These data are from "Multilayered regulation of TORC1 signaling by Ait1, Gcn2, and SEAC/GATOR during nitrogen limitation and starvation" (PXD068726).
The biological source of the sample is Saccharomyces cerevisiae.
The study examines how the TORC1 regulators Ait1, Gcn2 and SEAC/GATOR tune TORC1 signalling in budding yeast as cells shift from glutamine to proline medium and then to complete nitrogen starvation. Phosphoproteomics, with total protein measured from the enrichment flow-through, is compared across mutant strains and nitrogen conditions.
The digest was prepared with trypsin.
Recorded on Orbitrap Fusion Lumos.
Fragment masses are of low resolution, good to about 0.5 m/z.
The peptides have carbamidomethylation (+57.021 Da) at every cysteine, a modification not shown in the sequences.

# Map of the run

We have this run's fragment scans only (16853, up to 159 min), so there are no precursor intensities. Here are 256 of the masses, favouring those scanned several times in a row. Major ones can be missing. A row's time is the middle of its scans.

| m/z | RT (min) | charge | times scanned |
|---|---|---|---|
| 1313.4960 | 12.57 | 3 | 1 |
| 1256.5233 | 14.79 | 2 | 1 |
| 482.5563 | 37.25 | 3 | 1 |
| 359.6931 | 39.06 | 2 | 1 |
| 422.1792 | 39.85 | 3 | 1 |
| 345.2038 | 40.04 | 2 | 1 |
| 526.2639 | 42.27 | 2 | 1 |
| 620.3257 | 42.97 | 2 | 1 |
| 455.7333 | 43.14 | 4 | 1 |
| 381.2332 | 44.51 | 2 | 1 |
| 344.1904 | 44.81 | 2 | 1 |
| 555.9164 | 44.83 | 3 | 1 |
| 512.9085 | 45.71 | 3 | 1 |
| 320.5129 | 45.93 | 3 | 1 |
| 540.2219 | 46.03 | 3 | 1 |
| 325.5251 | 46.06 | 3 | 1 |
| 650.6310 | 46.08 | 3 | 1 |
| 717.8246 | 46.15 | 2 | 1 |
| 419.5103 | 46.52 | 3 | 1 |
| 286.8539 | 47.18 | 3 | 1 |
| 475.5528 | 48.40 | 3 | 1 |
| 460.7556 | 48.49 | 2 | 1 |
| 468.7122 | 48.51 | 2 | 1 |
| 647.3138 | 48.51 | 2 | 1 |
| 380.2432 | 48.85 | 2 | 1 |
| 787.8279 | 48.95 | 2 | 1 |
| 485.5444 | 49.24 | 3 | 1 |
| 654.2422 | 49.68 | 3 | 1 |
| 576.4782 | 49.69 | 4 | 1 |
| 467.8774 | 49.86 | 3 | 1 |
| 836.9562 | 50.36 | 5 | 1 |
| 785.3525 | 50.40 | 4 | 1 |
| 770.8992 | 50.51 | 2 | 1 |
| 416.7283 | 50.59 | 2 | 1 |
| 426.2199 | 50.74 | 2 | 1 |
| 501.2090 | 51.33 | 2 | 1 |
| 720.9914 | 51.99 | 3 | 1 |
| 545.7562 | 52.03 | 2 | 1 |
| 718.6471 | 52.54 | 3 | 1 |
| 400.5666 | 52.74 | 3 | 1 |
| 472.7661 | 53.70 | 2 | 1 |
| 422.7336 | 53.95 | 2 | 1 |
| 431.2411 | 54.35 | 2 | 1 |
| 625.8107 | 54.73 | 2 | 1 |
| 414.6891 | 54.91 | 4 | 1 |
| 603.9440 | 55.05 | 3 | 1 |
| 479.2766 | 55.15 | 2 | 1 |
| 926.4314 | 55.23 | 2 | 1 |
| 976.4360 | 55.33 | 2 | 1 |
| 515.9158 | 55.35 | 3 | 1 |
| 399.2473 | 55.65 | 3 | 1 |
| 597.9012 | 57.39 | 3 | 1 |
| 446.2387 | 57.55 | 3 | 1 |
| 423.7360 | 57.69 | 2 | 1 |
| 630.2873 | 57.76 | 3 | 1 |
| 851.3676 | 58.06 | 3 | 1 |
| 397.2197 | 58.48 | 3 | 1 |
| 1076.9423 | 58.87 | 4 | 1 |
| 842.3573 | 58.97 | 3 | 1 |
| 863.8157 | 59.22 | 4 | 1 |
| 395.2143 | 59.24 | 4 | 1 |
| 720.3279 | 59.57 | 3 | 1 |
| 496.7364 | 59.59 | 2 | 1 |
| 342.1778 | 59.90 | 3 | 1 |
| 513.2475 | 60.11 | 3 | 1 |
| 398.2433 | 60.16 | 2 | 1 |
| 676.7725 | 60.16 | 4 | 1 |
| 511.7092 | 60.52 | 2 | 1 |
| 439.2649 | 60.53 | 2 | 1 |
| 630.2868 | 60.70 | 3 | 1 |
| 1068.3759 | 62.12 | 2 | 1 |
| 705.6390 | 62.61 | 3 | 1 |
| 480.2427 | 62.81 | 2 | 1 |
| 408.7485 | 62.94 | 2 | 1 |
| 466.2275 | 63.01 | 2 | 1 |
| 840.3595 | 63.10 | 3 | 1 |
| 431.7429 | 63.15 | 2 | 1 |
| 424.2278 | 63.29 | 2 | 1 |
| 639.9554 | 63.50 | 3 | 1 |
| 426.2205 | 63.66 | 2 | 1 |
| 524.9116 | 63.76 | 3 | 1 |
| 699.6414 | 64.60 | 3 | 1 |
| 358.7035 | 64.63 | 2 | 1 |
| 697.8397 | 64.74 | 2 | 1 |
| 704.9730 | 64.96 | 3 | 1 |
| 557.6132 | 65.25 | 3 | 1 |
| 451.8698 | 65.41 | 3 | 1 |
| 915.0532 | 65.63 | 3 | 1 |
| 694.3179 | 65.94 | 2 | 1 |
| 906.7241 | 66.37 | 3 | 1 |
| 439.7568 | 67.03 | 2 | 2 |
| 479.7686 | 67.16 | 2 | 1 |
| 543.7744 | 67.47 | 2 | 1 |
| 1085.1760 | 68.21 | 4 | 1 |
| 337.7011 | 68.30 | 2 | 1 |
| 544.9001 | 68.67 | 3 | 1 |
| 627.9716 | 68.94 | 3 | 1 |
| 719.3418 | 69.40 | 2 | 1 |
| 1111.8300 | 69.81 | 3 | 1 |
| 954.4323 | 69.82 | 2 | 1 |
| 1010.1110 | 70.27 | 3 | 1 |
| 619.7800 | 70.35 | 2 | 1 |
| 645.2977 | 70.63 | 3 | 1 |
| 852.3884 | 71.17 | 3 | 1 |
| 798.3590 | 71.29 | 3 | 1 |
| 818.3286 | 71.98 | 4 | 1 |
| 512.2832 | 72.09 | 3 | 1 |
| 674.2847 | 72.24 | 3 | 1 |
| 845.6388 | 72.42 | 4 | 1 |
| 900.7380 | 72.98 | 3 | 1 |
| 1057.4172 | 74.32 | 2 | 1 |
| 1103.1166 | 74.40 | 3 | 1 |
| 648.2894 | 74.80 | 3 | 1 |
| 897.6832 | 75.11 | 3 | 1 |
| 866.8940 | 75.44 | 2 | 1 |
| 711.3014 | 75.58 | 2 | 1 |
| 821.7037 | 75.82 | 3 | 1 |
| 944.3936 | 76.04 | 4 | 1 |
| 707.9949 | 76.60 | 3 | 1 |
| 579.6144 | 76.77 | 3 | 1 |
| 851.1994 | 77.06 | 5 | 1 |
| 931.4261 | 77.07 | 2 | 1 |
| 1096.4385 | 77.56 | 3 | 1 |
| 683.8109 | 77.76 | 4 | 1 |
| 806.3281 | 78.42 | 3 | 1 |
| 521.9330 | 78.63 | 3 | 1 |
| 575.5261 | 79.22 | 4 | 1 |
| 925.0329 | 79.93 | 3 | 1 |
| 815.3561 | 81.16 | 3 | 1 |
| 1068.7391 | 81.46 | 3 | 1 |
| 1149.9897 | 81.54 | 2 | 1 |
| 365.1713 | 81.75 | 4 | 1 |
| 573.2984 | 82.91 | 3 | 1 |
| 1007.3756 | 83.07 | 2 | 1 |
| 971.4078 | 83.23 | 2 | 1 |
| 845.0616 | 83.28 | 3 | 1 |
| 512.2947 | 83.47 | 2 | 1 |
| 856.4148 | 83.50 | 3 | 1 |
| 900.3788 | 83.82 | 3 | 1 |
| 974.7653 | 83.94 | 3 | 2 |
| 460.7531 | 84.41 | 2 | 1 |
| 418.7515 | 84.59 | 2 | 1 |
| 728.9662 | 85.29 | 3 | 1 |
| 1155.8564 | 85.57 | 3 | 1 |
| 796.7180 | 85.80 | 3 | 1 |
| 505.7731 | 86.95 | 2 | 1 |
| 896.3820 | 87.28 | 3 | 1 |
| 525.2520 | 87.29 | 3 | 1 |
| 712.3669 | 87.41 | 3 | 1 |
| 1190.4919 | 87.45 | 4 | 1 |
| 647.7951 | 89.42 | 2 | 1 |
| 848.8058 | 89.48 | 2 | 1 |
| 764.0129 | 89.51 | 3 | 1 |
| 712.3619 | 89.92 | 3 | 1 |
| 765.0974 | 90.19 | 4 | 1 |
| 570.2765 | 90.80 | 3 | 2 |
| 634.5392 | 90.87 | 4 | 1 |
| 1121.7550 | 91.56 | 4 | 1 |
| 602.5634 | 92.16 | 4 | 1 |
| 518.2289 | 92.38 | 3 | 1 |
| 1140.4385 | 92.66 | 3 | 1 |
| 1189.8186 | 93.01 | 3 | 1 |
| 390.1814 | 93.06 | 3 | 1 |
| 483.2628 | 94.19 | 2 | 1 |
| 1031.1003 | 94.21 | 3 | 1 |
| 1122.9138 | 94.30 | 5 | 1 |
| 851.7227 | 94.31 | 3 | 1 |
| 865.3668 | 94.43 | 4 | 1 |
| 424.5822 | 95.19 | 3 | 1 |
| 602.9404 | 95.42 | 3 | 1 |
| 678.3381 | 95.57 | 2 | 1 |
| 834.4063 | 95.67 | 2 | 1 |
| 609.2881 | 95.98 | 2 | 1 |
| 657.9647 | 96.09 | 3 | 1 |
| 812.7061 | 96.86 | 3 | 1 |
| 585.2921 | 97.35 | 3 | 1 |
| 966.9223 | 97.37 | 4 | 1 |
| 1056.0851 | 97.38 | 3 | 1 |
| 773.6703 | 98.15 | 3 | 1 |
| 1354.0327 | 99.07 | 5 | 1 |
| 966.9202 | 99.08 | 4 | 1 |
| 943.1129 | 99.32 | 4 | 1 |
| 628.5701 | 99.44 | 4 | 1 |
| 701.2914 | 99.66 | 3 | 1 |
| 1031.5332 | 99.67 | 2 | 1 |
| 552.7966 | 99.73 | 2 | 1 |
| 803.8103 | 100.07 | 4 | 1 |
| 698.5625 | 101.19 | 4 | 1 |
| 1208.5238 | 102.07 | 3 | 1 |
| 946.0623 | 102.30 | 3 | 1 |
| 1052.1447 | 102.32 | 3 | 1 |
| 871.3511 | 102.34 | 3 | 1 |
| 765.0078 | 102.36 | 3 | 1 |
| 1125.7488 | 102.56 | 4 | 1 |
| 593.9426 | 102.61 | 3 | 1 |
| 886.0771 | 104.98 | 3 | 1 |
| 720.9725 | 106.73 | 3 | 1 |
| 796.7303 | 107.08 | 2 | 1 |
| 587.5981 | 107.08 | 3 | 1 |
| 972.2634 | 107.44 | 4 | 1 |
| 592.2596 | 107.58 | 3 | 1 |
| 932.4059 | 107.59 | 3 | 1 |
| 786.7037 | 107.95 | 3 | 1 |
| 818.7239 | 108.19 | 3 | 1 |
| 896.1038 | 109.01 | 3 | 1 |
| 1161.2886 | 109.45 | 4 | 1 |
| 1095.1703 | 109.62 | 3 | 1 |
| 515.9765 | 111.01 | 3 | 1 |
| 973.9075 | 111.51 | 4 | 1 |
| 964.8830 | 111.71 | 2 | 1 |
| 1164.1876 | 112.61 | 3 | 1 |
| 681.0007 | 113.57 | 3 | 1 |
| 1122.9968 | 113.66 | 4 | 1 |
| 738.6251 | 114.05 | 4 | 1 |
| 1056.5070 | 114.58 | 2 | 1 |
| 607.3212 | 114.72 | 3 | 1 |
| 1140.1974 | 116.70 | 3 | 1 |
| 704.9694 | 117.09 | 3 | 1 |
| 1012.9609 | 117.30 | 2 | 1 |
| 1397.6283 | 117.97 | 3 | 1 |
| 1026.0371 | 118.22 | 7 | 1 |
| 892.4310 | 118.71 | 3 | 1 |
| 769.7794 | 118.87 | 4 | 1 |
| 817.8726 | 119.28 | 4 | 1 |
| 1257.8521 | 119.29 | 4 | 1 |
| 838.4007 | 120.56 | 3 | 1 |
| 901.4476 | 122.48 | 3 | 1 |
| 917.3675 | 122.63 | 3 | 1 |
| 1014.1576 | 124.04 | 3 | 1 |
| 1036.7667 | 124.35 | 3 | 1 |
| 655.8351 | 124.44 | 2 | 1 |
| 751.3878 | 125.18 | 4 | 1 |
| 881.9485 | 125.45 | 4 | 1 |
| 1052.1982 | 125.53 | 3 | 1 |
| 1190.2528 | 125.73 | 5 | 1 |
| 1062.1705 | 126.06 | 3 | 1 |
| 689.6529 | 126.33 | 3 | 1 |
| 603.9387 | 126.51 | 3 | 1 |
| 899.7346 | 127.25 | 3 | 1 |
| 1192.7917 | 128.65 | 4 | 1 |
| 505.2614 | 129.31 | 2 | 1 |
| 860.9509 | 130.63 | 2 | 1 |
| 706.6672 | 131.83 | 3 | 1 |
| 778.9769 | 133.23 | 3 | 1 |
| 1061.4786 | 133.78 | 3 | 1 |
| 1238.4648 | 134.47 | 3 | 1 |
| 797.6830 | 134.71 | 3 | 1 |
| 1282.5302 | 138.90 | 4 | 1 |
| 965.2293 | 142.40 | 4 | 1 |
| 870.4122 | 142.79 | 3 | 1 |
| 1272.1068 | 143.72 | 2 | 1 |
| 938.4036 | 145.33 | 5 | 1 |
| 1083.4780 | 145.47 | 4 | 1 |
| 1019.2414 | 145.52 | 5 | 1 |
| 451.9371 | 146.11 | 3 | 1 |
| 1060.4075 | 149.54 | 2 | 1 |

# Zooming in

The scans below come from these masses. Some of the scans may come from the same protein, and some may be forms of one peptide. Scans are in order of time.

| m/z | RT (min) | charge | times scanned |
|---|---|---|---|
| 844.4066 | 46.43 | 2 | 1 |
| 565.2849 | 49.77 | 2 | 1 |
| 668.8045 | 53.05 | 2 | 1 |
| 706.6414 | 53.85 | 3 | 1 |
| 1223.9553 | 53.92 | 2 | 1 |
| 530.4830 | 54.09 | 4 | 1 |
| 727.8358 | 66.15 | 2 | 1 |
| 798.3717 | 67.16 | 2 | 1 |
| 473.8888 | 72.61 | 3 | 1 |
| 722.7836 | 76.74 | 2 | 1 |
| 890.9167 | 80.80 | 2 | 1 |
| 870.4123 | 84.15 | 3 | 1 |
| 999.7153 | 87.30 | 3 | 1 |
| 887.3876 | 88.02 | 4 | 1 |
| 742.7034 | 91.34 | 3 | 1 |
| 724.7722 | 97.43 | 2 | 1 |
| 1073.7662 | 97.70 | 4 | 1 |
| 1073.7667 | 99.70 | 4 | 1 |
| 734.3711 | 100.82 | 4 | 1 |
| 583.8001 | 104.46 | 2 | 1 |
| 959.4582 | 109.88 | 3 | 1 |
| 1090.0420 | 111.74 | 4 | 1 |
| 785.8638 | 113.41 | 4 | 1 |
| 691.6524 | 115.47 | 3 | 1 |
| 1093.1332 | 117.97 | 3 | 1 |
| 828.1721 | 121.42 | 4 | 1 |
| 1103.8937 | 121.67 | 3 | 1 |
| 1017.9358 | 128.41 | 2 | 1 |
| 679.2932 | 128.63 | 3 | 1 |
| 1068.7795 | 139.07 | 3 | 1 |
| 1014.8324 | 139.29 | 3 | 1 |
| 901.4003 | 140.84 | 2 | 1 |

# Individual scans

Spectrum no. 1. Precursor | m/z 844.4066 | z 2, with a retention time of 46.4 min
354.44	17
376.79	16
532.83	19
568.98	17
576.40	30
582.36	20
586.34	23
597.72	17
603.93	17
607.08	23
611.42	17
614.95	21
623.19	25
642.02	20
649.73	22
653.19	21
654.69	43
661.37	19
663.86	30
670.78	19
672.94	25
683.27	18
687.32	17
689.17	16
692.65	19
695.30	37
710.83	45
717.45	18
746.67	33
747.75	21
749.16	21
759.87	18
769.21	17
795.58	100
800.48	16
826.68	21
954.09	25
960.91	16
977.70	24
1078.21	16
Ion assignments: 977.70 y9; 623.19 b5-NH3; 683.27 a6; 795.58 p-H3PO4^2
Suggested sequence: RKSS(ph)TAPDEISTSTK - 30%; else RKS(ph)STAPDEISTSTK - 25%; else RKSST(ph)APDEISTSTK - 25%
The site of the modification is ambiguous.
Source protein: Polyphosphatidylinositol phosphatase INP52 (INP52, P50942)

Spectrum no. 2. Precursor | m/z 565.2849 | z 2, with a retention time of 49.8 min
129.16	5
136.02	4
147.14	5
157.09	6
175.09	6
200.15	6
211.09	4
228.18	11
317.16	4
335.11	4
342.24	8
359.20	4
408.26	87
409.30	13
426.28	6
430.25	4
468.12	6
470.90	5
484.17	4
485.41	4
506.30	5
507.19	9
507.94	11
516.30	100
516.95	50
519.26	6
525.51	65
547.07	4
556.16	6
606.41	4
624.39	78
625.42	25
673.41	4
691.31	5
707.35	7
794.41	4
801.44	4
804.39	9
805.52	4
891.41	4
Ion assignments: 175.09 y1; 359.20 y3; 430.25 y4; 624.39 y6; 228.18 b2; 506.30 b4; 157.09 y1-H2O; 342.24 y3-NH3; 606.41 y6-H2O; 707.35 y7-H3PO4; 804.39 y8-H3PO4; 211.09 b2-NH3; 408.26 b4-H3PO4; 673.41 b7-H3PO4; 129.16 a1; 200.15 a2; 516.30 p-H3PO4^2; 409.30 b4-H3PO4 isotope; 625.42 y6 isotope
Suggested sequence: RAPT(ph)PPAPSR - 98%
Source protein: Altered inheritance of mitochondria protein 3 (AIM3, P38266)

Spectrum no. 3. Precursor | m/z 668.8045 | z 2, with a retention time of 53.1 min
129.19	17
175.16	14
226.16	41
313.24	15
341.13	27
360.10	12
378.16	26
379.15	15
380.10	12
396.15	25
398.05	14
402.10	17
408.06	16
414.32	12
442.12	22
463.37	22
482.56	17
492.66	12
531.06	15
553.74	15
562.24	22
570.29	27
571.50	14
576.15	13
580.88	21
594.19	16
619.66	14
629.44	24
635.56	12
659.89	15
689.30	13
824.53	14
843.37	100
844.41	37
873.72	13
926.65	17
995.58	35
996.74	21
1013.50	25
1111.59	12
Ion assignments: 175.16 y1; 402.10 y3; 531.06 y4; 843.37 y7; 1111.59 y9; 226.16 b2; 313.24 b3; 1013.50 y9-H3PO4; 396.15 b4-H3PO4; 659.89 p-H2O^2; 844.41 y7 isotope
Suggested sequence: PQST(ph)PSQEVQR - 90%
Source protein: Putative oligopeptide transporter YGL114W (YGL114W, P53134)

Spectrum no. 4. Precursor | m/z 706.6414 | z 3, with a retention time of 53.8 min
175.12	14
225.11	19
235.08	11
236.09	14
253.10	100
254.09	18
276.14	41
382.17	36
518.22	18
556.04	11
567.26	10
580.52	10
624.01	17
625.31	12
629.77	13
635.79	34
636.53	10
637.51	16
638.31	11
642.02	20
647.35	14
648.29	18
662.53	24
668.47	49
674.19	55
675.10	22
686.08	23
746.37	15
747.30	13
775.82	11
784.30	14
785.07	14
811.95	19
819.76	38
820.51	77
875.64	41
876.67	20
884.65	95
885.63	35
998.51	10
Ion assignments: 175.12 y1; 276.14 y2; 518.22 y4; 647.35 y5; 746.37 y6; 998.51 y8; 635.79 y10^2; 686.08 y11^2; 556.04 y13^3; 668.47 y16^3; 253.10 b2; 382.17 b3; 784.30 y13-H3PO4^2; 884.65 y15-H3PO4^2; 235.08 b2-H2O; 580.52 b10-H3PO4^2; 225.11 a2; 674.19 p-H3PO4^3
Suggested sequence: DHEAQS(ph)TRDHDVELETR - 80%; else DHEAQST(ph)RDHDVELETR - 20%
The site of the modification is ambiguous.
Source protein: Probable transporter MCH4 (MCH4, Q08268)

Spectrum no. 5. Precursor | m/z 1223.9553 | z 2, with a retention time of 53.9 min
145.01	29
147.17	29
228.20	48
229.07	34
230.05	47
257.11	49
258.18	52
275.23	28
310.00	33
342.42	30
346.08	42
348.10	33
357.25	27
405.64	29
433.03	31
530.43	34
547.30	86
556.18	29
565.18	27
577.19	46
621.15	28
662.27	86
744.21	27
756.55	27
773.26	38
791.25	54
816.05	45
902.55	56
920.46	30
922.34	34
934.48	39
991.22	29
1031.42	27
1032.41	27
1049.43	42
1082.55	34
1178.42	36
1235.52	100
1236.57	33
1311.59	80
Ion assignments: 147.17 y1; 275.23 y2; 346.08 y3; 433.03 y4; 547.30 y5; 662.27 y6; 791.25 y7; 920.46 y8; 1049.43 y9; 1178.42 y10; 1235.52 y11; 228.20 b2; 342.42 b3; 257.11 y2-H2O; 1031.42 y9-H2O; 1032.41 y9-NH3; 1236.57 y11 isotope
Suggested sequence: INNDNNDDT(ph)DGEEEEDNSAQK isolated at M+1 - 98%
Source protein: Cell division control protein 45 (CDC45, Q08032)

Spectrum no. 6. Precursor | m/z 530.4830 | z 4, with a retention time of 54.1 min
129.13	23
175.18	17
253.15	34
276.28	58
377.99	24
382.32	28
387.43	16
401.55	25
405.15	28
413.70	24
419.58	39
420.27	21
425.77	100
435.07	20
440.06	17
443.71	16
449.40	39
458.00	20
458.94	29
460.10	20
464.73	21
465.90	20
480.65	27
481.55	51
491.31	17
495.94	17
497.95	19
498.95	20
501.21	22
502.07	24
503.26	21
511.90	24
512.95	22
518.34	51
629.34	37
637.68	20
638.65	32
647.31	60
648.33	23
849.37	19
Ion assignments: 175.18 y1; 276.28 y2; 405.15 y3; 518.34 y4; 647.31 y5; 253.15 b2; 382.32 b3; 849.37 b7; 629.34 b10^2; 501.21 y4-NH3; 511.90 b9-H3PO4^2; 648.33 y5 isotope
Suggested sequence: DHEAQS(ph)TRDHDVELETR isolated at M+1 - 65%; else DHEAQST(ph)RDHDVELETR isolated at M+1 - 35%
The site of the modification is ambiguous.
Source protein: Probable transporter MCH4 (MCH4, Q08268)

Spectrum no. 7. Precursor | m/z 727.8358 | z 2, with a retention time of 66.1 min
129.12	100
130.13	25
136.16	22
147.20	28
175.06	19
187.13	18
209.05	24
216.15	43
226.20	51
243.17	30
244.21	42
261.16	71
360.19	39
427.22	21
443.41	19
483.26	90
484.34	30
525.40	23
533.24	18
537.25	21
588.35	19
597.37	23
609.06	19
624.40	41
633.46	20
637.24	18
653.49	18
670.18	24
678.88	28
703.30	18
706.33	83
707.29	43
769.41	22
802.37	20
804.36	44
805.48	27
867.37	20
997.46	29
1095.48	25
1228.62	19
Ion assignments: 147.20 y1; 261.16 y2; 360.19 y3; 588.35 y5; 703.30 y6; 802.37 y7; 243.17 b2; 525.40 b4; 867.37 b7; 1095.48 b9; 129.12 y1-H2O; 1228.62 y11-H3PO4; 226.20 b2-NH3; 427.22 b4-H3PO4; 769.41 b7-H3PO4; 997.46 b9-H3PO4; 678.88 p-H3PO4^2
Suggested sequence: KNS(ph)DQVDLDVNK - 99%
Source protein: Probable transporter MCH4 (MCH4, Q08268)

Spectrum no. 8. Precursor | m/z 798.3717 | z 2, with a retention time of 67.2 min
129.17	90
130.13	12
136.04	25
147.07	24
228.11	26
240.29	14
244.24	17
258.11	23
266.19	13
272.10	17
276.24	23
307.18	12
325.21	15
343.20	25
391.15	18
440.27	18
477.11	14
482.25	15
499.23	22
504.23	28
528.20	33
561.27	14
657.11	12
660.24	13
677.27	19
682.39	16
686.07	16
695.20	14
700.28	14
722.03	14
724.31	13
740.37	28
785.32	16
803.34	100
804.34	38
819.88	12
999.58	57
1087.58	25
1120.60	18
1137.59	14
Ion assignments: 147.07 y1; 276.24 y2; 391.15 y3; 504.23 y4; 803.34 y7; 999.58 y9; 228.11 b2; 343.20 b3; 129.17 y1-H2O; 258.11 y2-H2O; 785.32 y7-H2O; 325.21 b3-H2O; 499.23 b5-H3PO4; 677.27 b6-NH3; 440.27 b9-H3PO4^2; 804.34 y7 isotope
Suggested sequence: VKDSS(ph)PVPSDLDEK - 80%; else VKDS(ph)SPVPSDLDEK - 20%
The site of the modification is ambiguous.
Source protein: Altered inheritance of mitochondria protein 3 (AIM3, P38266)

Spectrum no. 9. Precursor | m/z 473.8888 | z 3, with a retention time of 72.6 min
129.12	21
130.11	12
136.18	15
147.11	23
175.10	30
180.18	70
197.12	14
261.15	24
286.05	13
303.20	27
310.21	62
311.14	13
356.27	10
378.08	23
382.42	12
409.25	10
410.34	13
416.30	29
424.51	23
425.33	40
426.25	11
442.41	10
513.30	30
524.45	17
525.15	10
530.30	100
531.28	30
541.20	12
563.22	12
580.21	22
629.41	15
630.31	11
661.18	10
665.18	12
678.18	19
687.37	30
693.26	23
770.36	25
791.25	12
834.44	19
Ion assignments: 175.10 y1; 303.20 y2; 416.30 y3; 530.30 y4; 629.41 y5; 541.20 y9^2; 563.22 b5; 678.18 b6; 791.25 b7; 513.30 y4-NH3; 378.08 b4-H3PO4; 580.21 b6-H3PO4; 693.26 b7-H3PO4; 531.28 y4 isotope
Suggested sequence: NGS(ph)HSDLVNLQR - 95%
Source protein: Negative growth regulatory protein NGR1 (NGR1, P32831)

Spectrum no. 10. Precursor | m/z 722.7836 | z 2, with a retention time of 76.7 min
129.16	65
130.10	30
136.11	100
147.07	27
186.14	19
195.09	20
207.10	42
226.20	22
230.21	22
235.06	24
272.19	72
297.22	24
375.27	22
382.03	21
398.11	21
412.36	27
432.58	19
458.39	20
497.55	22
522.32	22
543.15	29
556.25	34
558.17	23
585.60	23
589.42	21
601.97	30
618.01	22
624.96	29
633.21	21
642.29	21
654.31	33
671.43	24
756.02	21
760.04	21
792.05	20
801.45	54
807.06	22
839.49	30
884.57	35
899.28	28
Ion assignments: no assignments
Suggested sequence: unidentified

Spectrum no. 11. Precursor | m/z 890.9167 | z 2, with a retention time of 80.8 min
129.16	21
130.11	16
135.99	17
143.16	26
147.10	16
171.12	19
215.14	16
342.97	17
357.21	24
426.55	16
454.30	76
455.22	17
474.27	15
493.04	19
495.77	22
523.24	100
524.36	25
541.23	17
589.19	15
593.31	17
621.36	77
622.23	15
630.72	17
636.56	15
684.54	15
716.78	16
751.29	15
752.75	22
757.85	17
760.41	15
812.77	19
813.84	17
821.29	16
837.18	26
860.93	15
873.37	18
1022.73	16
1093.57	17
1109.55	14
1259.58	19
Ion assignments: 147.10 y1; 357.21 y3; 621.36 y5; 821.29 y7; 1093.57 y10; 171.12 b2; 129.16 y1-H2O; 523.24 y5-H3PO4; 1109.55 y11-H3PO4; 143.16 a2; 622.23 y5 isotope
Suggested sequence: AVDSSNNASNTVPS(ph)PIK - 99%
Source protein: Transcription initiation factor IIF subunit alpha (TFG1, P41895)

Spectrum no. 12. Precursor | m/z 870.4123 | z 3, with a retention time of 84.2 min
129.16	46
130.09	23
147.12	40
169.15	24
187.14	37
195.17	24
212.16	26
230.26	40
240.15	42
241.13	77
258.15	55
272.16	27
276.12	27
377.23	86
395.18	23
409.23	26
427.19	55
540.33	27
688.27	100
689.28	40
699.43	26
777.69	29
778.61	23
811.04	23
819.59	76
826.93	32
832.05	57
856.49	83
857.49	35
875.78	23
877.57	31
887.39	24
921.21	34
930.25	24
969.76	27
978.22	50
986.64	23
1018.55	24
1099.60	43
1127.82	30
Ion assignments: 147.12 y1; 276.12 y2; 377.23 y3; 688.27 y6; 856.49 y8; 875.78 y15^2; 969.76 y17^2; 258.15 b2; 877.57 b15^2; 129.16 y1-H2O; 921.21 y17-H3PO4^2; 978.22 y18-H3PO4^2; 1127.82 y21-H3PO4^2; 240.15 b2-H2O; 241.13 b2-NH3; 427.19 b4-NH3; 540.33 b5-NH3; 230.26 a2; 777.69 y14-H3PO4^2 or b14-H2O^2; 689.28 y6 isotope; 857.49 y8 isotope
Suggested sequence: QEEGLNSTVAEREET(ph)PAPTITEK - 85%
Source protein: Transcription initiation factor IIF subunit alpha (TFG1, P41895)

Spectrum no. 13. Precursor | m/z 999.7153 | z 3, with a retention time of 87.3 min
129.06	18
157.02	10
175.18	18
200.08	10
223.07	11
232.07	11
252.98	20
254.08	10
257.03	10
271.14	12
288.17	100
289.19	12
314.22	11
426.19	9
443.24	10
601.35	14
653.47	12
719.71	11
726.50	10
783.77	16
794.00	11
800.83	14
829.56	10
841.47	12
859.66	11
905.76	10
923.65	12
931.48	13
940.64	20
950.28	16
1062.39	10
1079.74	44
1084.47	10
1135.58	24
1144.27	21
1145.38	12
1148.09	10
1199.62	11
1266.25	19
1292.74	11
Ion assignments: 175.18 y1; 288.17 y2; 252.98 y4^2; 601.35 y5; 443.24 y7^2; 719.71 y11^2; 783.77 y12^2; 841.47 y13^2; 905.76 y14^2; 157.02 y1-H2O; 940.64 y15-H3PO4^2; 1079.74 y17-H3PO4^2; 1144.27 y18-H3PO4^2; 1266.25 y20-H3PO4^2; 271.14 b3-H3PO4 or y2-NH3
Suggested sequence: NSS(ph)DEEYDS(ph)EDEMEYERKPTDIR - 50%; else NS(ph)SDEEYDS(ph)EDEMEYERKPTDIR - 40%; else NSSDEEY(ph)DS(ph)EDEMEYERKPTDIR - 5%
The site of the modification is ambiguous.
Source protein: Altered inheritance of mitochondria protein 3 (AIM3, P38266)

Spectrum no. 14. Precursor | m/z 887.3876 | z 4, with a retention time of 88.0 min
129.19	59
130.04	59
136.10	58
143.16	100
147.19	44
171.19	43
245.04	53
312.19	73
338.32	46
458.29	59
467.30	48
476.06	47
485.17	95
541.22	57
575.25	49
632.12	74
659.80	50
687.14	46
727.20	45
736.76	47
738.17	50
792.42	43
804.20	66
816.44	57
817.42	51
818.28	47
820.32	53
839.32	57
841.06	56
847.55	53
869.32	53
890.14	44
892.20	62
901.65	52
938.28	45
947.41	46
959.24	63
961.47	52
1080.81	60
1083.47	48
Ion assignments: 312.19 y2; 820.32 y6; 727.20 y20^3; 338.32 b3; 485.17 b4; 816.44 b7; 136.10 imm(Y)
Suggested sequence: LSHFFPSYTNSSGMGAASTDQS(ph)STQGEELHHR - 20%; else LSHFFPSYTNSSGMGAAST(ph)DQSSTQGEELHHR - 20%; else LSHFFPSYTNSSGMGAASTDQSS(ph)TQGEELHHR - 15%; else LSHFFPSYTNSSGMGAASTDQSST(ph)QGEELHHR - 10%
The site of the modification is ambiguous.
Source protein: Myo-inositol transporter 2 (ITR2, P30606), if the peptide is right

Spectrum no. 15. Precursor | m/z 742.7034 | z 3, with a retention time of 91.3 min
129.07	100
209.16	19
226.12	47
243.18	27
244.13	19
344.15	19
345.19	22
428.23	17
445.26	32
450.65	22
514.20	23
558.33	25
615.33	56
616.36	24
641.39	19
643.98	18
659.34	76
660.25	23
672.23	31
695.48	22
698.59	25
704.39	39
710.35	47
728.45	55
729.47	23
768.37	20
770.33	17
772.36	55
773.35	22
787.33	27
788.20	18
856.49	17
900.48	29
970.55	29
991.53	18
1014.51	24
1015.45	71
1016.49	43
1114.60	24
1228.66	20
Ion assignments: 243.18 b2; 445.26 b4; 672.23 b6; 787.33 b7; 900.48 b8; 1015.45 b9; 1114.60 b10; 345.19 y3-H3PO4; 558.33 y5-H3PO4; 659.34 y6-H3PO4; 772.36 y7-H3PO4; 1014.51 y9-H3PO4; 226.12 b2-NH3; 428.23 b4-NH3; 770.33 b7-NH3; 450.65 b8^2 or y8-H3PO4^2; 1228.66 b11 or y11-H3PO4; 710.35 p-H3PO4^3; 660.25 y6-H3PO4 isotope; 773.35 y7-H3PO4 isotope; 1016.49 b9 isotope
Suggested sequence: KNSDQVDLDVNKLTNVTS(ph)R - 90%; else KNSDQVDLDVNKLTNVT(ph)SR - 10%
The site of the modification is ambiguous.
Source protein: Probable transporter MCH4 (MCH4, Q08268)

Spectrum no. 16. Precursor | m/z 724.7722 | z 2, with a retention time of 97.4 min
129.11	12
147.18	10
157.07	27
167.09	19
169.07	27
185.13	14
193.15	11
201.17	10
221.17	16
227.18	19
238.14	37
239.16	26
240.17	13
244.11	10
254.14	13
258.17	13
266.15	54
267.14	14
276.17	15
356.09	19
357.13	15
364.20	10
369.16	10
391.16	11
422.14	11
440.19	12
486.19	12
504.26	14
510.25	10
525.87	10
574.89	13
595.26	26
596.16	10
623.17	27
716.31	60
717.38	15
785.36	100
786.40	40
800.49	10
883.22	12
Ion assignments: 147.18 y1; 276.17 y2; 391.16 y3; 504.26 y4; 883.22 y7; 129.11 y1-H2O; 258.17 y2-H2O; 486.19 y4-H2O; 785.36 y7-H3PO4; 574.89 y10-H3PO4^2; 185.13 b2-H2O; 369.16 b4-H3PO4
Suggested sequence: DSS(ph)PVPS(ph)DLDEK - 85%; else DS(ph)SPVPS(ph)DLDEK - 10%
The site of the modification is ambiguous.
Source protein: Altered inheritance of mitochondria protein 3 (AIM3, P38266)

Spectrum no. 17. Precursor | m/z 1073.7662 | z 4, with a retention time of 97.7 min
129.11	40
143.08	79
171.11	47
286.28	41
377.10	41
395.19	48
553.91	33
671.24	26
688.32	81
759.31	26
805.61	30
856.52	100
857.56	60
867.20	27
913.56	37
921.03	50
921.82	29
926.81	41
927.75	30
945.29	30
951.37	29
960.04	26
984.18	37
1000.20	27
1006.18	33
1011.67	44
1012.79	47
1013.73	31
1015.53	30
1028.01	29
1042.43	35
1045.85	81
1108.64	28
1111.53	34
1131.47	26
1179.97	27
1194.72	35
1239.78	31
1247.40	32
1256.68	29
Ion assignments: 377.10 y3; 856.52 y8; 913.56 y24^3; 951.37 y25^3; 1012.79 y27^3; 171.11 b2; 286.28 b3; 1000.20 b29^3; 129.11 y1-H2O; 1256.68 y23-H3PO4^2; 945.29 y25-H2O^3; 143.08 a2; 671.24 b7-NH3 or y6-NH3; 688.32 y6 or b7; 759.31 b8 or y7; 857.56 y8 isotope
Suggested sequence: AVDSSNNASNTVPSPIKQEEGLN(deam)STVAEREET(ph)PAPTITEK - 30%; else AVDSSNN(deam)ASNTVPSPIKQEEGLNSTVAEREET(ph)PAPTITEK - 15%; else AVDSSN(deam)NASNTVPSPIKQEEGLNSTVAEREET(ph)PAPTITEK - 15%; else AVDSSNNASN(deam)TVPSPIKQEEGLNSTVAEREET(ph)PAPTITEK - 15%
Source protein: Transcription initiation factor IIF subunit alpha (TFG1, P41895), if the peptide is right

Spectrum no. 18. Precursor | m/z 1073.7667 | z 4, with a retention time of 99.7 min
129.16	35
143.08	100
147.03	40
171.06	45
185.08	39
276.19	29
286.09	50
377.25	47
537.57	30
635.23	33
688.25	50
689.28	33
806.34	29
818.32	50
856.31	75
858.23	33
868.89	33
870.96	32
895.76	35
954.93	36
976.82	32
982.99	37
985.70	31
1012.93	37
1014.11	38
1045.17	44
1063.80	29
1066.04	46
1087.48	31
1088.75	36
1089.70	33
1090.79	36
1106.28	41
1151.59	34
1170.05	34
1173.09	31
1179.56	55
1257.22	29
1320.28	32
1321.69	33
Ion assignments: 147.03 y1; 276.19 y2; 377.25 y3; 688.25 y6; 856.31 y8; 171.06 b2; 286.09 b3; 1063.80 b21^2; 1320.28 y24-H3PO4^2; 143.08 a2
Suggested sequence: AVDSSNN(deam)ASNTVPSPIKQEEGLNSTVAEREET(ph)PAPTITEK - 45%; else AVDSSN(deam)NASNTVPSPIKQEEGLNSTVAEREET(ph)PAPTITEK - 35%; else AVDSSNNASN(deam)TVPSPIKQEEGLNSTVAEREET(ph)PAPTITEK - 5%
Source protein: Transcription initiation factor IIF subunit alpha (TFG1, P41895)

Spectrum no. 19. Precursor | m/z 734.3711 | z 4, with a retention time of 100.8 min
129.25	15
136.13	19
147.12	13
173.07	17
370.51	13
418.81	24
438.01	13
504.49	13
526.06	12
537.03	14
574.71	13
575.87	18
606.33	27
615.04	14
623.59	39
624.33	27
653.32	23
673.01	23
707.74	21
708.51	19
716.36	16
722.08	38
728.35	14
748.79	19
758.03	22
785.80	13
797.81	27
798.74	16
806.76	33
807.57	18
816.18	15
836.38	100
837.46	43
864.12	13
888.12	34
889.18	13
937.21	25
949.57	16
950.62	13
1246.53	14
Ion assignments: 147.12 y1; 370.51 y6^2; 836.38 y7; 418.81 y7^2; 949.57 y8; 1246.53 b11; 722.08 b13^2; 816.18 b15^2; 937.21 b17^2; 574.71 b11-H3PO4^2; 673.01 b13-H3PO4^2; 716.36 b14-H3PO4^2; 806.76 b15-H2O^2; 888.12 b17-H3PO4^2; 129.25 a1 or y1-H2O; 438.01 b7^2 or b8-H3PO4^2; 623.59 b12-H3PO4^2 or b11^2; 837.46 y7 isotope
Suggested sequence: RQS(ph)IDHGVGSEPVSTIEIIPSDSFRK - 60%; else RQSIDHGVGS(ph)EPVSTIEIIPSDSFRK - 30%
The site of the modification is ambiguous.
Source protein: DNA polymerase delta catalytic subunit (POL3, P15436)

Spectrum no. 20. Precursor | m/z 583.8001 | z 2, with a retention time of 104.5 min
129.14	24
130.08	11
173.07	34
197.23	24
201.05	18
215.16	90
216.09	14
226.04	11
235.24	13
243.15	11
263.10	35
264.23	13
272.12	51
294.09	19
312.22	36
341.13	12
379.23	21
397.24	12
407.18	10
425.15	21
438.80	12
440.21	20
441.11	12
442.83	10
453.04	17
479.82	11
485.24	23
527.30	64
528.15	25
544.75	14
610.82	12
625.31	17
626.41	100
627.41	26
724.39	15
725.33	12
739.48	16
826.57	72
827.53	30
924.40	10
Ion assignments: 272.12 y2; 625.31 y5; 724.39 y6; 924.40 y8; 243.15 b2; 341.13 y3-H3PO4; 440.21 y4-H3PO4; 527.30 y5-H3PO4; 626.41 y6-H3PO4; 739.48 y7-H3PO4; 826.57 y8-H3PO4; 312.22 b3-H2O; 425.15 b4-H2O; 215.16 a2; 528.15 y5-H3PO4 isotope; 627.41 y6-H3PO4 isotope; 827.53 y8-H3PO4 isotope
Suggested sequence: EISIVSVS(ph)PR - 99%
Source protein: Polyphosphatidylinositol phosphatase INP52 (INP52, P50942)

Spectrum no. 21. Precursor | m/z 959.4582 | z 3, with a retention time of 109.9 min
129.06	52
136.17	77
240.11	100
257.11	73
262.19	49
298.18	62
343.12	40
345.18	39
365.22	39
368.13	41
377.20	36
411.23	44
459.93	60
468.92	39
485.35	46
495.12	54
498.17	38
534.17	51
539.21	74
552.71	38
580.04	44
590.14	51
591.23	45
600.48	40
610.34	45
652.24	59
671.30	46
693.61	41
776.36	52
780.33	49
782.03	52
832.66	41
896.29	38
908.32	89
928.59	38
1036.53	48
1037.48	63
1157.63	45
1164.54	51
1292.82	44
Ion assignments: 262.19 y2; 539.21 y4; 652.24 y5; 780.33 y6; 908.32 y7; 1036.53 y8; 1164.54 y9; 1292.82 y10; 610.34 b5; 298.18 b3-H3PO4; 411.23 b4-H3PO4; 368.13 a3; 136.17 imm(Y)
Suggested sequence: NNS(ph)LTTQNNIYLQQQQQQLYNSR - 70%; else NNSLTT(ph)QNNIYLQQQQQQLYNSR - 15%; else NNSLT(ph)TQNNIYLQQQQQQLYNSR - 10%
The site of the modification is ambiguous.
Source protein: Protein SKG6 (SKG6, P32900)

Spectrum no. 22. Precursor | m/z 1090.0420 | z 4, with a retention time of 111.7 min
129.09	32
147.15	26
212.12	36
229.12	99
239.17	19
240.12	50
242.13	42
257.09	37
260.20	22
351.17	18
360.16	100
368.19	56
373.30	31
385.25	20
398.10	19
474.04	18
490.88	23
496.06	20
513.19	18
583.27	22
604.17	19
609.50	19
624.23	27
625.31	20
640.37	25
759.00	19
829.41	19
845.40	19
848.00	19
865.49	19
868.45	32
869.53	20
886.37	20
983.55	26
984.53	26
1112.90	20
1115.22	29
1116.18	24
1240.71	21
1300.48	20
Ion assignments: 147.15 y1; 260.20 y2; 373.30 y3; 640.37 y6; 868.45 y8; 983.55 y9; 1240.71 y11; 229.12 b2; 360.16 b3; 604.17 b5; 845.40 b7; 129.09 y1-H2O; 242.13 y2-H2O; 212.12 b2-NH3; 869.53 y8 isotope
Suggested sequence: NNMMLQLQEQQQQQQQLQQQHQQLDQEDNNGPLLIK - 90%
Source protein: Negative growth regulatory protein NGR1 (NGR1, P32831)

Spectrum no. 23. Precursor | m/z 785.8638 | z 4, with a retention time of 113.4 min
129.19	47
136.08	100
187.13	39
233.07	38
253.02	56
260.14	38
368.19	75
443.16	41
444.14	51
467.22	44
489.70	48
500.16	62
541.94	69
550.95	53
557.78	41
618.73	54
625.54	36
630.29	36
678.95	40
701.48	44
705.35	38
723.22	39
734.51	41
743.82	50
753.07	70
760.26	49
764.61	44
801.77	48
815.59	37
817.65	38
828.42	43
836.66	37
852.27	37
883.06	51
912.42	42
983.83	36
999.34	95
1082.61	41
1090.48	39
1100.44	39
Ion assignments: 260.14 y2; 630.29 y6; 701.48 y7; 815.59 y8; 734.51 y20^3; 253.02 b2; 368.19 b3; 467.22 b4; 983.83 b17^2
Suggested sequence: DHDVELETREGPSSGY(ph)NPNFNAADAILK isolated at M+1 - 50%; else DHDVELET(ph)REGPSSGYNPNFNAADAILK isolated at M+1 - 15%; else DHDVELETREGPS(ph)SGYNPNFNAADAILK isolated at M+1 - 10%; else DHDVELETREGPSS(ph)GYNPNFNAADAILK isolated at M+1 - 10%
The site of the modification is ambiguous.
Source protein: Probable transporter MCH4 (MCH4, Q08268)

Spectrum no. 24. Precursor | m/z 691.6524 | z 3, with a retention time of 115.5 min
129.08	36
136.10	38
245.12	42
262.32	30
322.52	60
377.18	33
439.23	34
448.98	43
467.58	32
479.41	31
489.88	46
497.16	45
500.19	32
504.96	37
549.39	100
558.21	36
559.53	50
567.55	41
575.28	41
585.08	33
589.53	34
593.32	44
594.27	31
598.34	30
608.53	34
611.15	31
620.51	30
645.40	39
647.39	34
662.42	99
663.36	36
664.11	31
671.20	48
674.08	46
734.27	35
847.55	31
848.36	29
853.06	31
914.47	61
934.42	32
Ion assignments: 262.32 y2; 549.39 y5; 662.42 y6; 847.55 y8; 934.42 y9; 467.58 y9^2; 136.10 b2^2; 558.21 b5-H3PO4; 245.12 b4^2 or y2-NH3; 663.36 y6 isotope
Suggested sequence: NRAFS(ph)ITS(ph)TSGQLSSLSR isolated at M+1 - 40%; else NRAFS(ph)IT(ph)STSGQLSSLSR isolated at M+1 - 20%; else NRAFSIT(ph)S(ph)TSGQLSSLSR isolated at M+1 - 10%; else NRAFS(ph)ITST(ph)SGQLSSLSR isolated at M+1 - 5%
The site of the modification is ambiguous.
Source protein: Uncharacterized membrane protein YGL140C (YGL140C, P53120), if the peptide is right

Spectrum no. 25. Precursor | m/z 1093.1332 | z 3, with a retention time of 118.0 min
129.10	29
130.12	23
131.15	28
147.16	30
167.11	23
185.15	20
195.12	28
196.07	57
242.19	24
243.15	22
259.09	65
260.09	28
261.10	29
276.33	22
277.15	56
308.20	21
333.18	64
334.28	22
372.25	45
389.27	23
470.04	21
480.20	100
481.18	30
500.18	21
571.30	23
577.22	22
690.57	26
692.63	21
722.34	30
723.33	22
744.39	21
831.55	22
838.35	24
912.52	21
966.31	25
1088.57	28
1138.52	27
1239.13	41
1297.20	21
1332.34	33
Ion assignments: 147.16 y1; 276.33 y2; 333.18 y3; 167.11 y3^2; 480.20 y4; 722.34 y6; 277.15 b2; 838.35 b15^2; 129.10 y1-H2O; 1239.13 y22-H3PO4^2; 500.18 b4-H2O; 571.30 b5-H2O; 259.09 b2-H2O or y2-NH3; 966.31 y16^2 or y8; 481.18 y4 isotope
Suggested sequence: EM(ox)LQANAMGLRDEEAPS(ph)ENEEDELFGEK - 90%
Source protein: Transcription initiation factor IIF subunit alpha (TFG1, P41895)

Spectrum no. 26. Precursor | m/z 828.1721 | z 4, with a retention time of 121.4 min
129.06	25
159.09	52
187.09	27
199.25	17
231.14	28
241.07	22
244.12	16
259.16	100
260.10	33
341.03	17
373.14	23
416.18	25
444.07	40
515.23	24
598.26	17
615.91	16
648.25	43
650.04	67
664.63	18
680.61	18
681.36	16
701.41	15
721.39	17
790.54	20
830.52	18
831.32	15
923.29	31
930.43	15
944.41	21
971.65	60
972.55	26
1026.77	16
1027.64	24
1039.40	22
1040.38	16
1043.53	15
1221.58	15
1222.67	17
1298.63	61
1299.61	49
Ion assignments: 416.18 y3; 1222.67 y10; 830.52 y15^2; 187.09 b2; 244.12 b3; 944.41 b9; 1043.53 b10; 129.06 y1-H2O; 1221.58 y11-H3PO4; 930.43 b19-H2O^2; 159.09 a2; 615.91 y18-H3PO4^3 or y17^3; 648.25 y18^3 or y19-H3PO4^3; 923.29 y17^2 or y18-H3PO4^2; 971.65 y19-H3PO4^2 or y18^2
Suggested sequence: VSGILEETDVVQPPSVGGILPHSGS(ph)QDDLRK - 35%; else VSGILEETDVVQPPSVGGILPHS(ph)GSQDDLRK - 35%; else VSGILEETDVVQPPS(ph)VGGILPHSGSQDDLRK - 15%
The site of the modification is ambiguous.
Source protein: Protein SKG6 (SKG6, P32900)

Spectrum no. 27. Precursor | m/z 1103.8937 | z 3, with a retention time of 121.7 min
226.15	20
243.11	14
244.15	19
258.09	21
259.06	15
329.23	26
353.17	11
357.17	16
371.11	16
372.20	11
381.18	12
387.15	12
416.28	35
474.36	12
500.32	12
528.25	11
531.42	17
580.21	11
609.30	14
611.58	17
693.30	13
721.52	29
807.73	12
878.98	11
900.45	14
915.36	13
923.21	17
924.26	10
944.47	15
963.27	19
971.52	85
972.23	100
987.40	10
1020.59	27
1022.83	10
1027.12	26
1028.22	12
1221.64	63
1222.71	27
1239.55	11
Ion assignments: 416.28 y3; 531.42 y4; 972.23 y18^2; 1020.59 y19^2; 244.15 b3; 357.17 b4; 944.47 b9; 900.45 y8-H3PO4; 1221.64 y11-H3PO4; 226.15 b3-H2O; 329.23 a4; 923.21 y18-H3PO4^2 or y17^2; 1022.83 y28^3 or b30-H3PO4^3; 1222.71 y11-H3PO4 isotope
Suggested sequence: VSGILEETDVVQPPSVGGILPHSGS(ph)QDDLRK - 65%; else VSGILEETDVVQPPSVGGILPHS(ph)GSQDDLRK - 25%
The site of the modification is ambiguous.
Source protein: Protein SKG6 (SKG6, P32900)

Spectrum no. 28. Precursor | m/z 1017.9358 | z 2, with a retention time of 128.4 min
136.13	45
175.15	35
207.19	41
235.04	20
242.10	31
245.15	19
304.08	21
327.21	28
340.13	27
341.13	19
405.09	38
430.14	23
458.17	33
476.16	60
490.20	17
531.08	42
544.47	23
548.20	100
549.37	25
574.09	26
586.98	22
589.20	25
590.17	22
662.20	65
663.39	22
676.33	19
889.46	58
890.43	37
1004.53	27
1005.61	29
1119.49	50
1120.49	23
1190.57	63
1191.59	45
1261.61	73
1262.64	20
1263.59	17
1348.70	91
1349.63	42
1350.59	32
Ion assignments: 175.15 y1; 548.20 y4; 662.20 y5; 889.46 y7; 1004.53 y8; 1119.49 y9; 1190.57 y10; 1261.61 y11; 1348.70 y12; 235.04 b2; 574.09 b5; 586.98 y10-H2O^2; 476.16 b5-H3PO4; 589.20 b6-H3PO4; 676.33 b7-H3PO4; 207.19 a2; 304.08 y2 or b3-H3PO4; 136.13 imm(Y); 549.37 y4 isotope; 663.39 y5 isotope; 890.43 y7 isotope; 1120.49 y9 isotope; 1191.59 y10 isotope; 1262.64 y11 isotope; 1349.63 y12 isotope
Suggested sequence: AYS(ph)GDISAADDNLNPFER - 99%
Source protein: Altered inheritance of mitochondria protein 3 (AIM3, P38266)

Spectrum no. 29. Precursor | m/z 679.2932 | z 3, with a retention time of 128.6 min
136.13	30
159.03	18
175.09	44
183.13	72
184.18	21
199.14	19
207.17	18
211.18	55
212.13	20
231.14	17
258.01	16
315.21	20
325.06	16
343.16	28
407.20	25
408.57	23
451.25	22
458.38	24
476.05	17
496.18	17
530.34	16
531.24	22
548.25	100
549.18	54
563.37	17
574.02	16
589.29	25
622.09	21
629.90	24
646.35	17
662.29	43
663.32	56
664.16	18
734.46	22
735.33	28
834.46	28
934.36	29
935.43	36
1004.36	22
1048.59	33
Ion assignments: 175.09 y1; 451.25 y3; 548.25 y4; 662.29 y5; 1004.36 y8; 530.34 y4-H2O; 531.24 y4-NH3; 589.29 b6-H3PO4; 735.33 b14-H2O^2; 207.17 a2; 574.02 b11^2 or b5; 646.35 p-H3PO4^3; 136.13 imm(Y)
Suggested sequence: AYS(ph)GDISAADDNLNPFER isolated at M+1 - 65%; else AY(ph)SGDISAADDNLNPFER isolated at M+1 - 20%; else AYSGDIS(ph)AADDNLNPFER isolated at M+1 - 5%
The site of the modification is ambiguous.
Source protein: Altered inheritance of mitochondria protein 3 (AIM3, P38266)

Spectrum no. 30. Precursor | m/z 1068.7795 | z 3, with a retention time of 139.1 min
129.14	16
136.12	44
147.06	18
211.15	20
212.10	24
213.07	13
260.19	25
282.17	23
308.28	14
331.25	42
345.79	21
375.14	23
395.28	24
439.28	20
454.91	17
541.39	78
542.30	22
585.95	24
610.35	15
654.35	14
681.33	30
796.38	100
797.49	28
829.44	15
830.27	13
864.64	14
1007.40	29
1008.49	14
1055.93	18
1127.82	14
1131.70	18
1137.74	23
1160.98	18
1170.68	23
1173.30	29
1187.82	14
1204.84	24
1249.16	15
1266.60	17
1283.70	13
Ion assignments: 147.06 y1; 260.19 y2; 331.25 y3; 541.39 y5; 654.35 y6; 1204.84 y20^2; 439.28 b4; 610.35 b6; 681.33 b7; 796.38 b8; 1007.40 b10; 585.95 b11^2; 1160.98 b20^2; 129.14 y1-H2O; 1249.16 y22-H3PO4^2; 1266.60 b12-NH3; 1283.70 b12 or b23-H3PO4^2; 136.12 imm(Y); 542.30 y5 isotope; 797.49 b8 isotope; 1008.49 b10 isotope
Suggested sequence: HSTLGNADPNYLNDDDES(ph)S(ph)DDDLPLALK - 95%
Source protein: Uncharacterized membrane protein YGL140C (YGL140C, P53120)

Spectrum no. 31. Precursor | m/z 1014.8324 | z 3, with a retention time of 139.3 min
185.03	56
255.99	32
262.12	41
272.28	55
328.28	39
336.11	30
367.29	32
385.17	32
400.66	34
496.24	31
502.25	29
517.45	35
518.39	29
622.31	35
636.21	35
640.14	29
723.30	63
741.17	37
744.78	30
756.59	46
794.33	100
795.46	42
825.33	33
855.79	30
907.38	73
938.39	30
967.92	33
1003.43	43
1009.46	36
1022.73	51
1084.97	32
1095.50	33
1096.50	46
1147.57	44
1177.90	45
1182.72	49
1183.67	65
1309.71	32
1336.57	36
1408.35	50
Ion assignments: 262.12 y2; 636.21 y6; 723.30 y7; 794.33 y8; 907.38 y9; 1095.50 y11; 1182.72 y12; 328.28 b3; 795.46 y8 isotope
Suggested sequence: VIDLTDSVPASPSLS(ph)PSLSSTIASSSAESR isolated at M+1 - 25%; else VIDLTDSVPAS(ph)PSLSPSLSSTIASSSAESR isolated at M+1 - 20%; else VIDLTDS(ph)VPASPSLSPSLSSTIASSSAESR isolated at M+1 - 15%; else VIDLT(ph)DSVPASPSLSPSLSSTIASSSAESR isolated at M+1 - 5%
The site of the modification is ambiguous.
Source protein: Helicase SEN1 (SEN1, Q00416), if the peptide is right

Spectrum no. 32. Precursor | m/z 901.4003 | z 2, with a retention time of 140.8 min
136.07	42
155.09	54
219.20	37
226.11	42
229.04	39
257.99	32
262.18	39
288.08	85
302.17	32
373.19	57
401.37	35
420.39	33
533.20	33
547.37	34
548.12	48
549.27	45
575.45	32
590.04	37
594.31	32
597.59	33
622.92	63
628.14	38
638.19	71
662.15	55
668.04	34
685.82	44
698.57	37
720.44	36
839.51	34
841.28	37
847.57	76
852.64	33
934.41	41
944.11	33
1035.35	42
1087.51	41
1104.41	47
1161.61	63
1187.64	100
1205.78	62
Ion assignments: 262.18 y2; 662.15 y6; 847.57 y8; 934.41 y9; 1035.35 y10; 219.20 b2; 1104.41 y11-H3PO4; 288.08 b3-H3PO4; 401.37 b4-H3PO4; 852.64 p-H3PO4^2
Suggested sequence: AFS(ph)ITS(ph)TSGQLSSLSR - 65%; else AFS(ph)IT(ph)STSGQLSSLSR - 15%; else AFS(ph)ITST(ph)SGQLSSLSR - 10%
The site of the modification is ambiguous.
Source protein: Uncharacterized membrane protein YGL140C (YGL140C, P53120)

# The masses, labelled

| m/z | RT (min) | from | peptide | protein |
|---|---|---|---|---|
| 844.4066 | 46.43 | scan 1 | RKSS(ph)TAPDEISTSTK (site uncertain) | INP52 |
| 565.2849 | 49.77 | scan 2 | RAPT(ph)PPAPSR | AIM3 |
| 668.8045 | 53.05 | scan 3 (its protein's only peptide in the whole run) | PQST(ph)PSQEVQR | YGL114W (rests on one peptide) |
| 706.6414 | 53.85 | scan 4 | DHEAQS(ph)TRDHDVELETR (site uncertain) | MCH4 |
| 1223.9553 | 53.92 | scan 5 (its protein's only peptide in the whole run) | INNDNNDDT(ph)DGEEEEDNSAQK isolated at M+1 | CDC45 (rests on one peptide) |
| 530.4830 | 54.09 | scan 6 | DHEAQS(ph)TRDHDVELETR isolated at M+1 (site uncertain) | MCH4 |
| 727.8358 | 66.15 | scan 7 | KNS(ph)DQVDLDVNK | MCH4 |
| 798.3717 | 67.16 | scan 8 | VKDSS(ph)PVPSDLDEK (site uncertain) | AIM3 |
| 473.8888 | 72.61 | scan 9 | NGS(ph)HSDLVNLQR | NGR1 |
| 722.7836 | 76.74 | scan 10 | unknown | - |
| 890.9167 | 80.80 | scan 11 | AVDSSNNASNTVPS(ph)PIK | TFG1 |
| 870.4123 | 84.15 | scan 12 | QEEGLNSTVAEREET(ph)PAPTITEK | TFG1 |
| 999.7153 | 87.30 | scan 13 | NSS(ph)DEEYDS(ph)EDEMEYERKPTDIR (site uncertain) | AIM3 |
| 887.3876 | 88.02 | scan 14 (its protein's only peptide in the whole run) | LSHFFPSYTNSSGMGAASTDQS(ph)STQGEELHHR (only a guess) | ITR2, if the peptide is right (rests on one peptide) |
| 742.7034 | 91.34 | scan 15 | KNSDQVDLDVNKLTNVTS(ph)R (site uncertain) | MCH4 |
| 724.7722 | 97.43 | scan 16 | DSS(ph)PVPS(ph)DLDEK (site uncertain) | AIM3 |
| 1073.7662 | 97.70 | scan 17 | AVDSSNNASNTVPSPIKQEEGLN(deam)STVAEREET(ph)PAPTITEK (only a guess) | TFG1, if the peptide is right |
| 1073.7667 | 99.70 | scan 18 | AVDSSNN(deam)ASNTVPSPIKQEEGLNSTVAEREET(ph)PAPTITEK (uncertain) | TFG1 |
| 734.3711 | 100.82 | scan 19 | RQS(ph)IDHGVGSEPVSTIEIIPSDSFRK (site uncertain) | POL3 |
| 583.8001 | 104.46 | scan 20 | EISIVSVS(ph)PR | INP52 |
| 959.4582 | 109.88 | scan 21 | NNS(ph)LTTQNNIYLQQQQQQLYNSR (site uncertain) | SKG6 |
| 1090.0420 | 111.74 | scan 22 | NNMMLQLQEQQQQQQQLQQQHQQLDQEDNNGPLLIK | NGR1 |
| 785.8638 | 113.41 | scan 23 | DHDVELETREGPSSGY(ph)NPNFNAADAILK isolated at M+1 (site uncertain) | MCH4 |
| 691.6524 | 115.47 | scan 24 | NRAFS(ph)ITS(ph)TSGQLSSLSR isolated at M+1 (only a guess) | YGL140C, if the peptide is right |
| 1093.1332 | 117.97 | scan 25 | EM(ox)LQANAMGLRDEEAPS(ph)ENEEDELFGEK | TFG1 |
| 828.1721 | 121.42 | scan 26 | VSGILEETDVVQPPSVGGILPHSGS(ph)QDDLRK (site uncertain) | SKG6 |
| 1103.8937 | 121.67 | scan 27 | VSGILEETDVVQPPSVGGILPHSGS(ph)QDDLRK (site uncertain) | SKG6 |
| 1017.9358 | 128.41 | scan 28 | AYS(ph)GDISAADDNLNPFER | AIM3 |
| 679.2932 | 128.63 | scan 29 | AYS(ph)GDISAADDNLNPFER isolated at M+1 (site uncertain) | AIM3 |
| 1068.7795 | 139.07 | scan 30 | HSTLGNADPNYLNDDDES(ph)S(ph)DDDLPLALK | YGL140C |
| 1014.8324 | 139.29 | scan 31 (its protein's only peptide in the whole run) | VIDLTDSVPASPSLS(ph)PSLSSTIASSSAESR isolated at M+1 (only a guess) | SEN1, if the peptide is right (rests on one peptide) |
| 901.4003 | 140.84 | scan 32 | AFS(ph)ITS(ph)TSGQLSSLSR (site uncertain) | YGL140C |

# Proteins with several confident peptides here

- Scans 1 and 20: 2 peptides of Polyphosphatidylinositol phosphatase INP52 (INP52, P50942). These scans cover residues 1009-1018 and 1079-1093 of its 1183 residues.
- Scans 2, 8, 13, 16, 28 and 29: 5 peptides of Altered inheritance of mitochondria protein 3 (AIM3, P38266). These scans cover residues 56-78, 726-735, 839-852 and 913-930 of its 947 residues.
- Scans 4, 6, 7, 15 and 23: 4 peptides of Probable transporter MCH4 (MCH4, Q08268). These scans cover residues 18-72 of its 501 residues.
- Scans 9 and 22: 2 peptides of Negative growth regulatory protein NGR1 (NGR1, P32831). These scans cover residues 273-308 and 522-533 of its 672 residues.
- Scans 11, 12, 18 and 25: 4 peptides of Transcription initiation factor IIF subunit alpha (TFG1, P41895). These scans cover residues 499-526 and 642-681 of its 735 residues. Scan 17 may belong here too.
- Scans 21, 26 and 27: 2 peptides of Protein SKG6 (SKG6, P32900). These scans cover residues 670-723 of its 734 residues.
- Scans 30 and 32: 2 peptides of Uncharacterized membrane protein YGL140C (YGL140C, P53120). These scans cover residues 1165-1208 of its 1219 residues. Scan 24 may belong here too.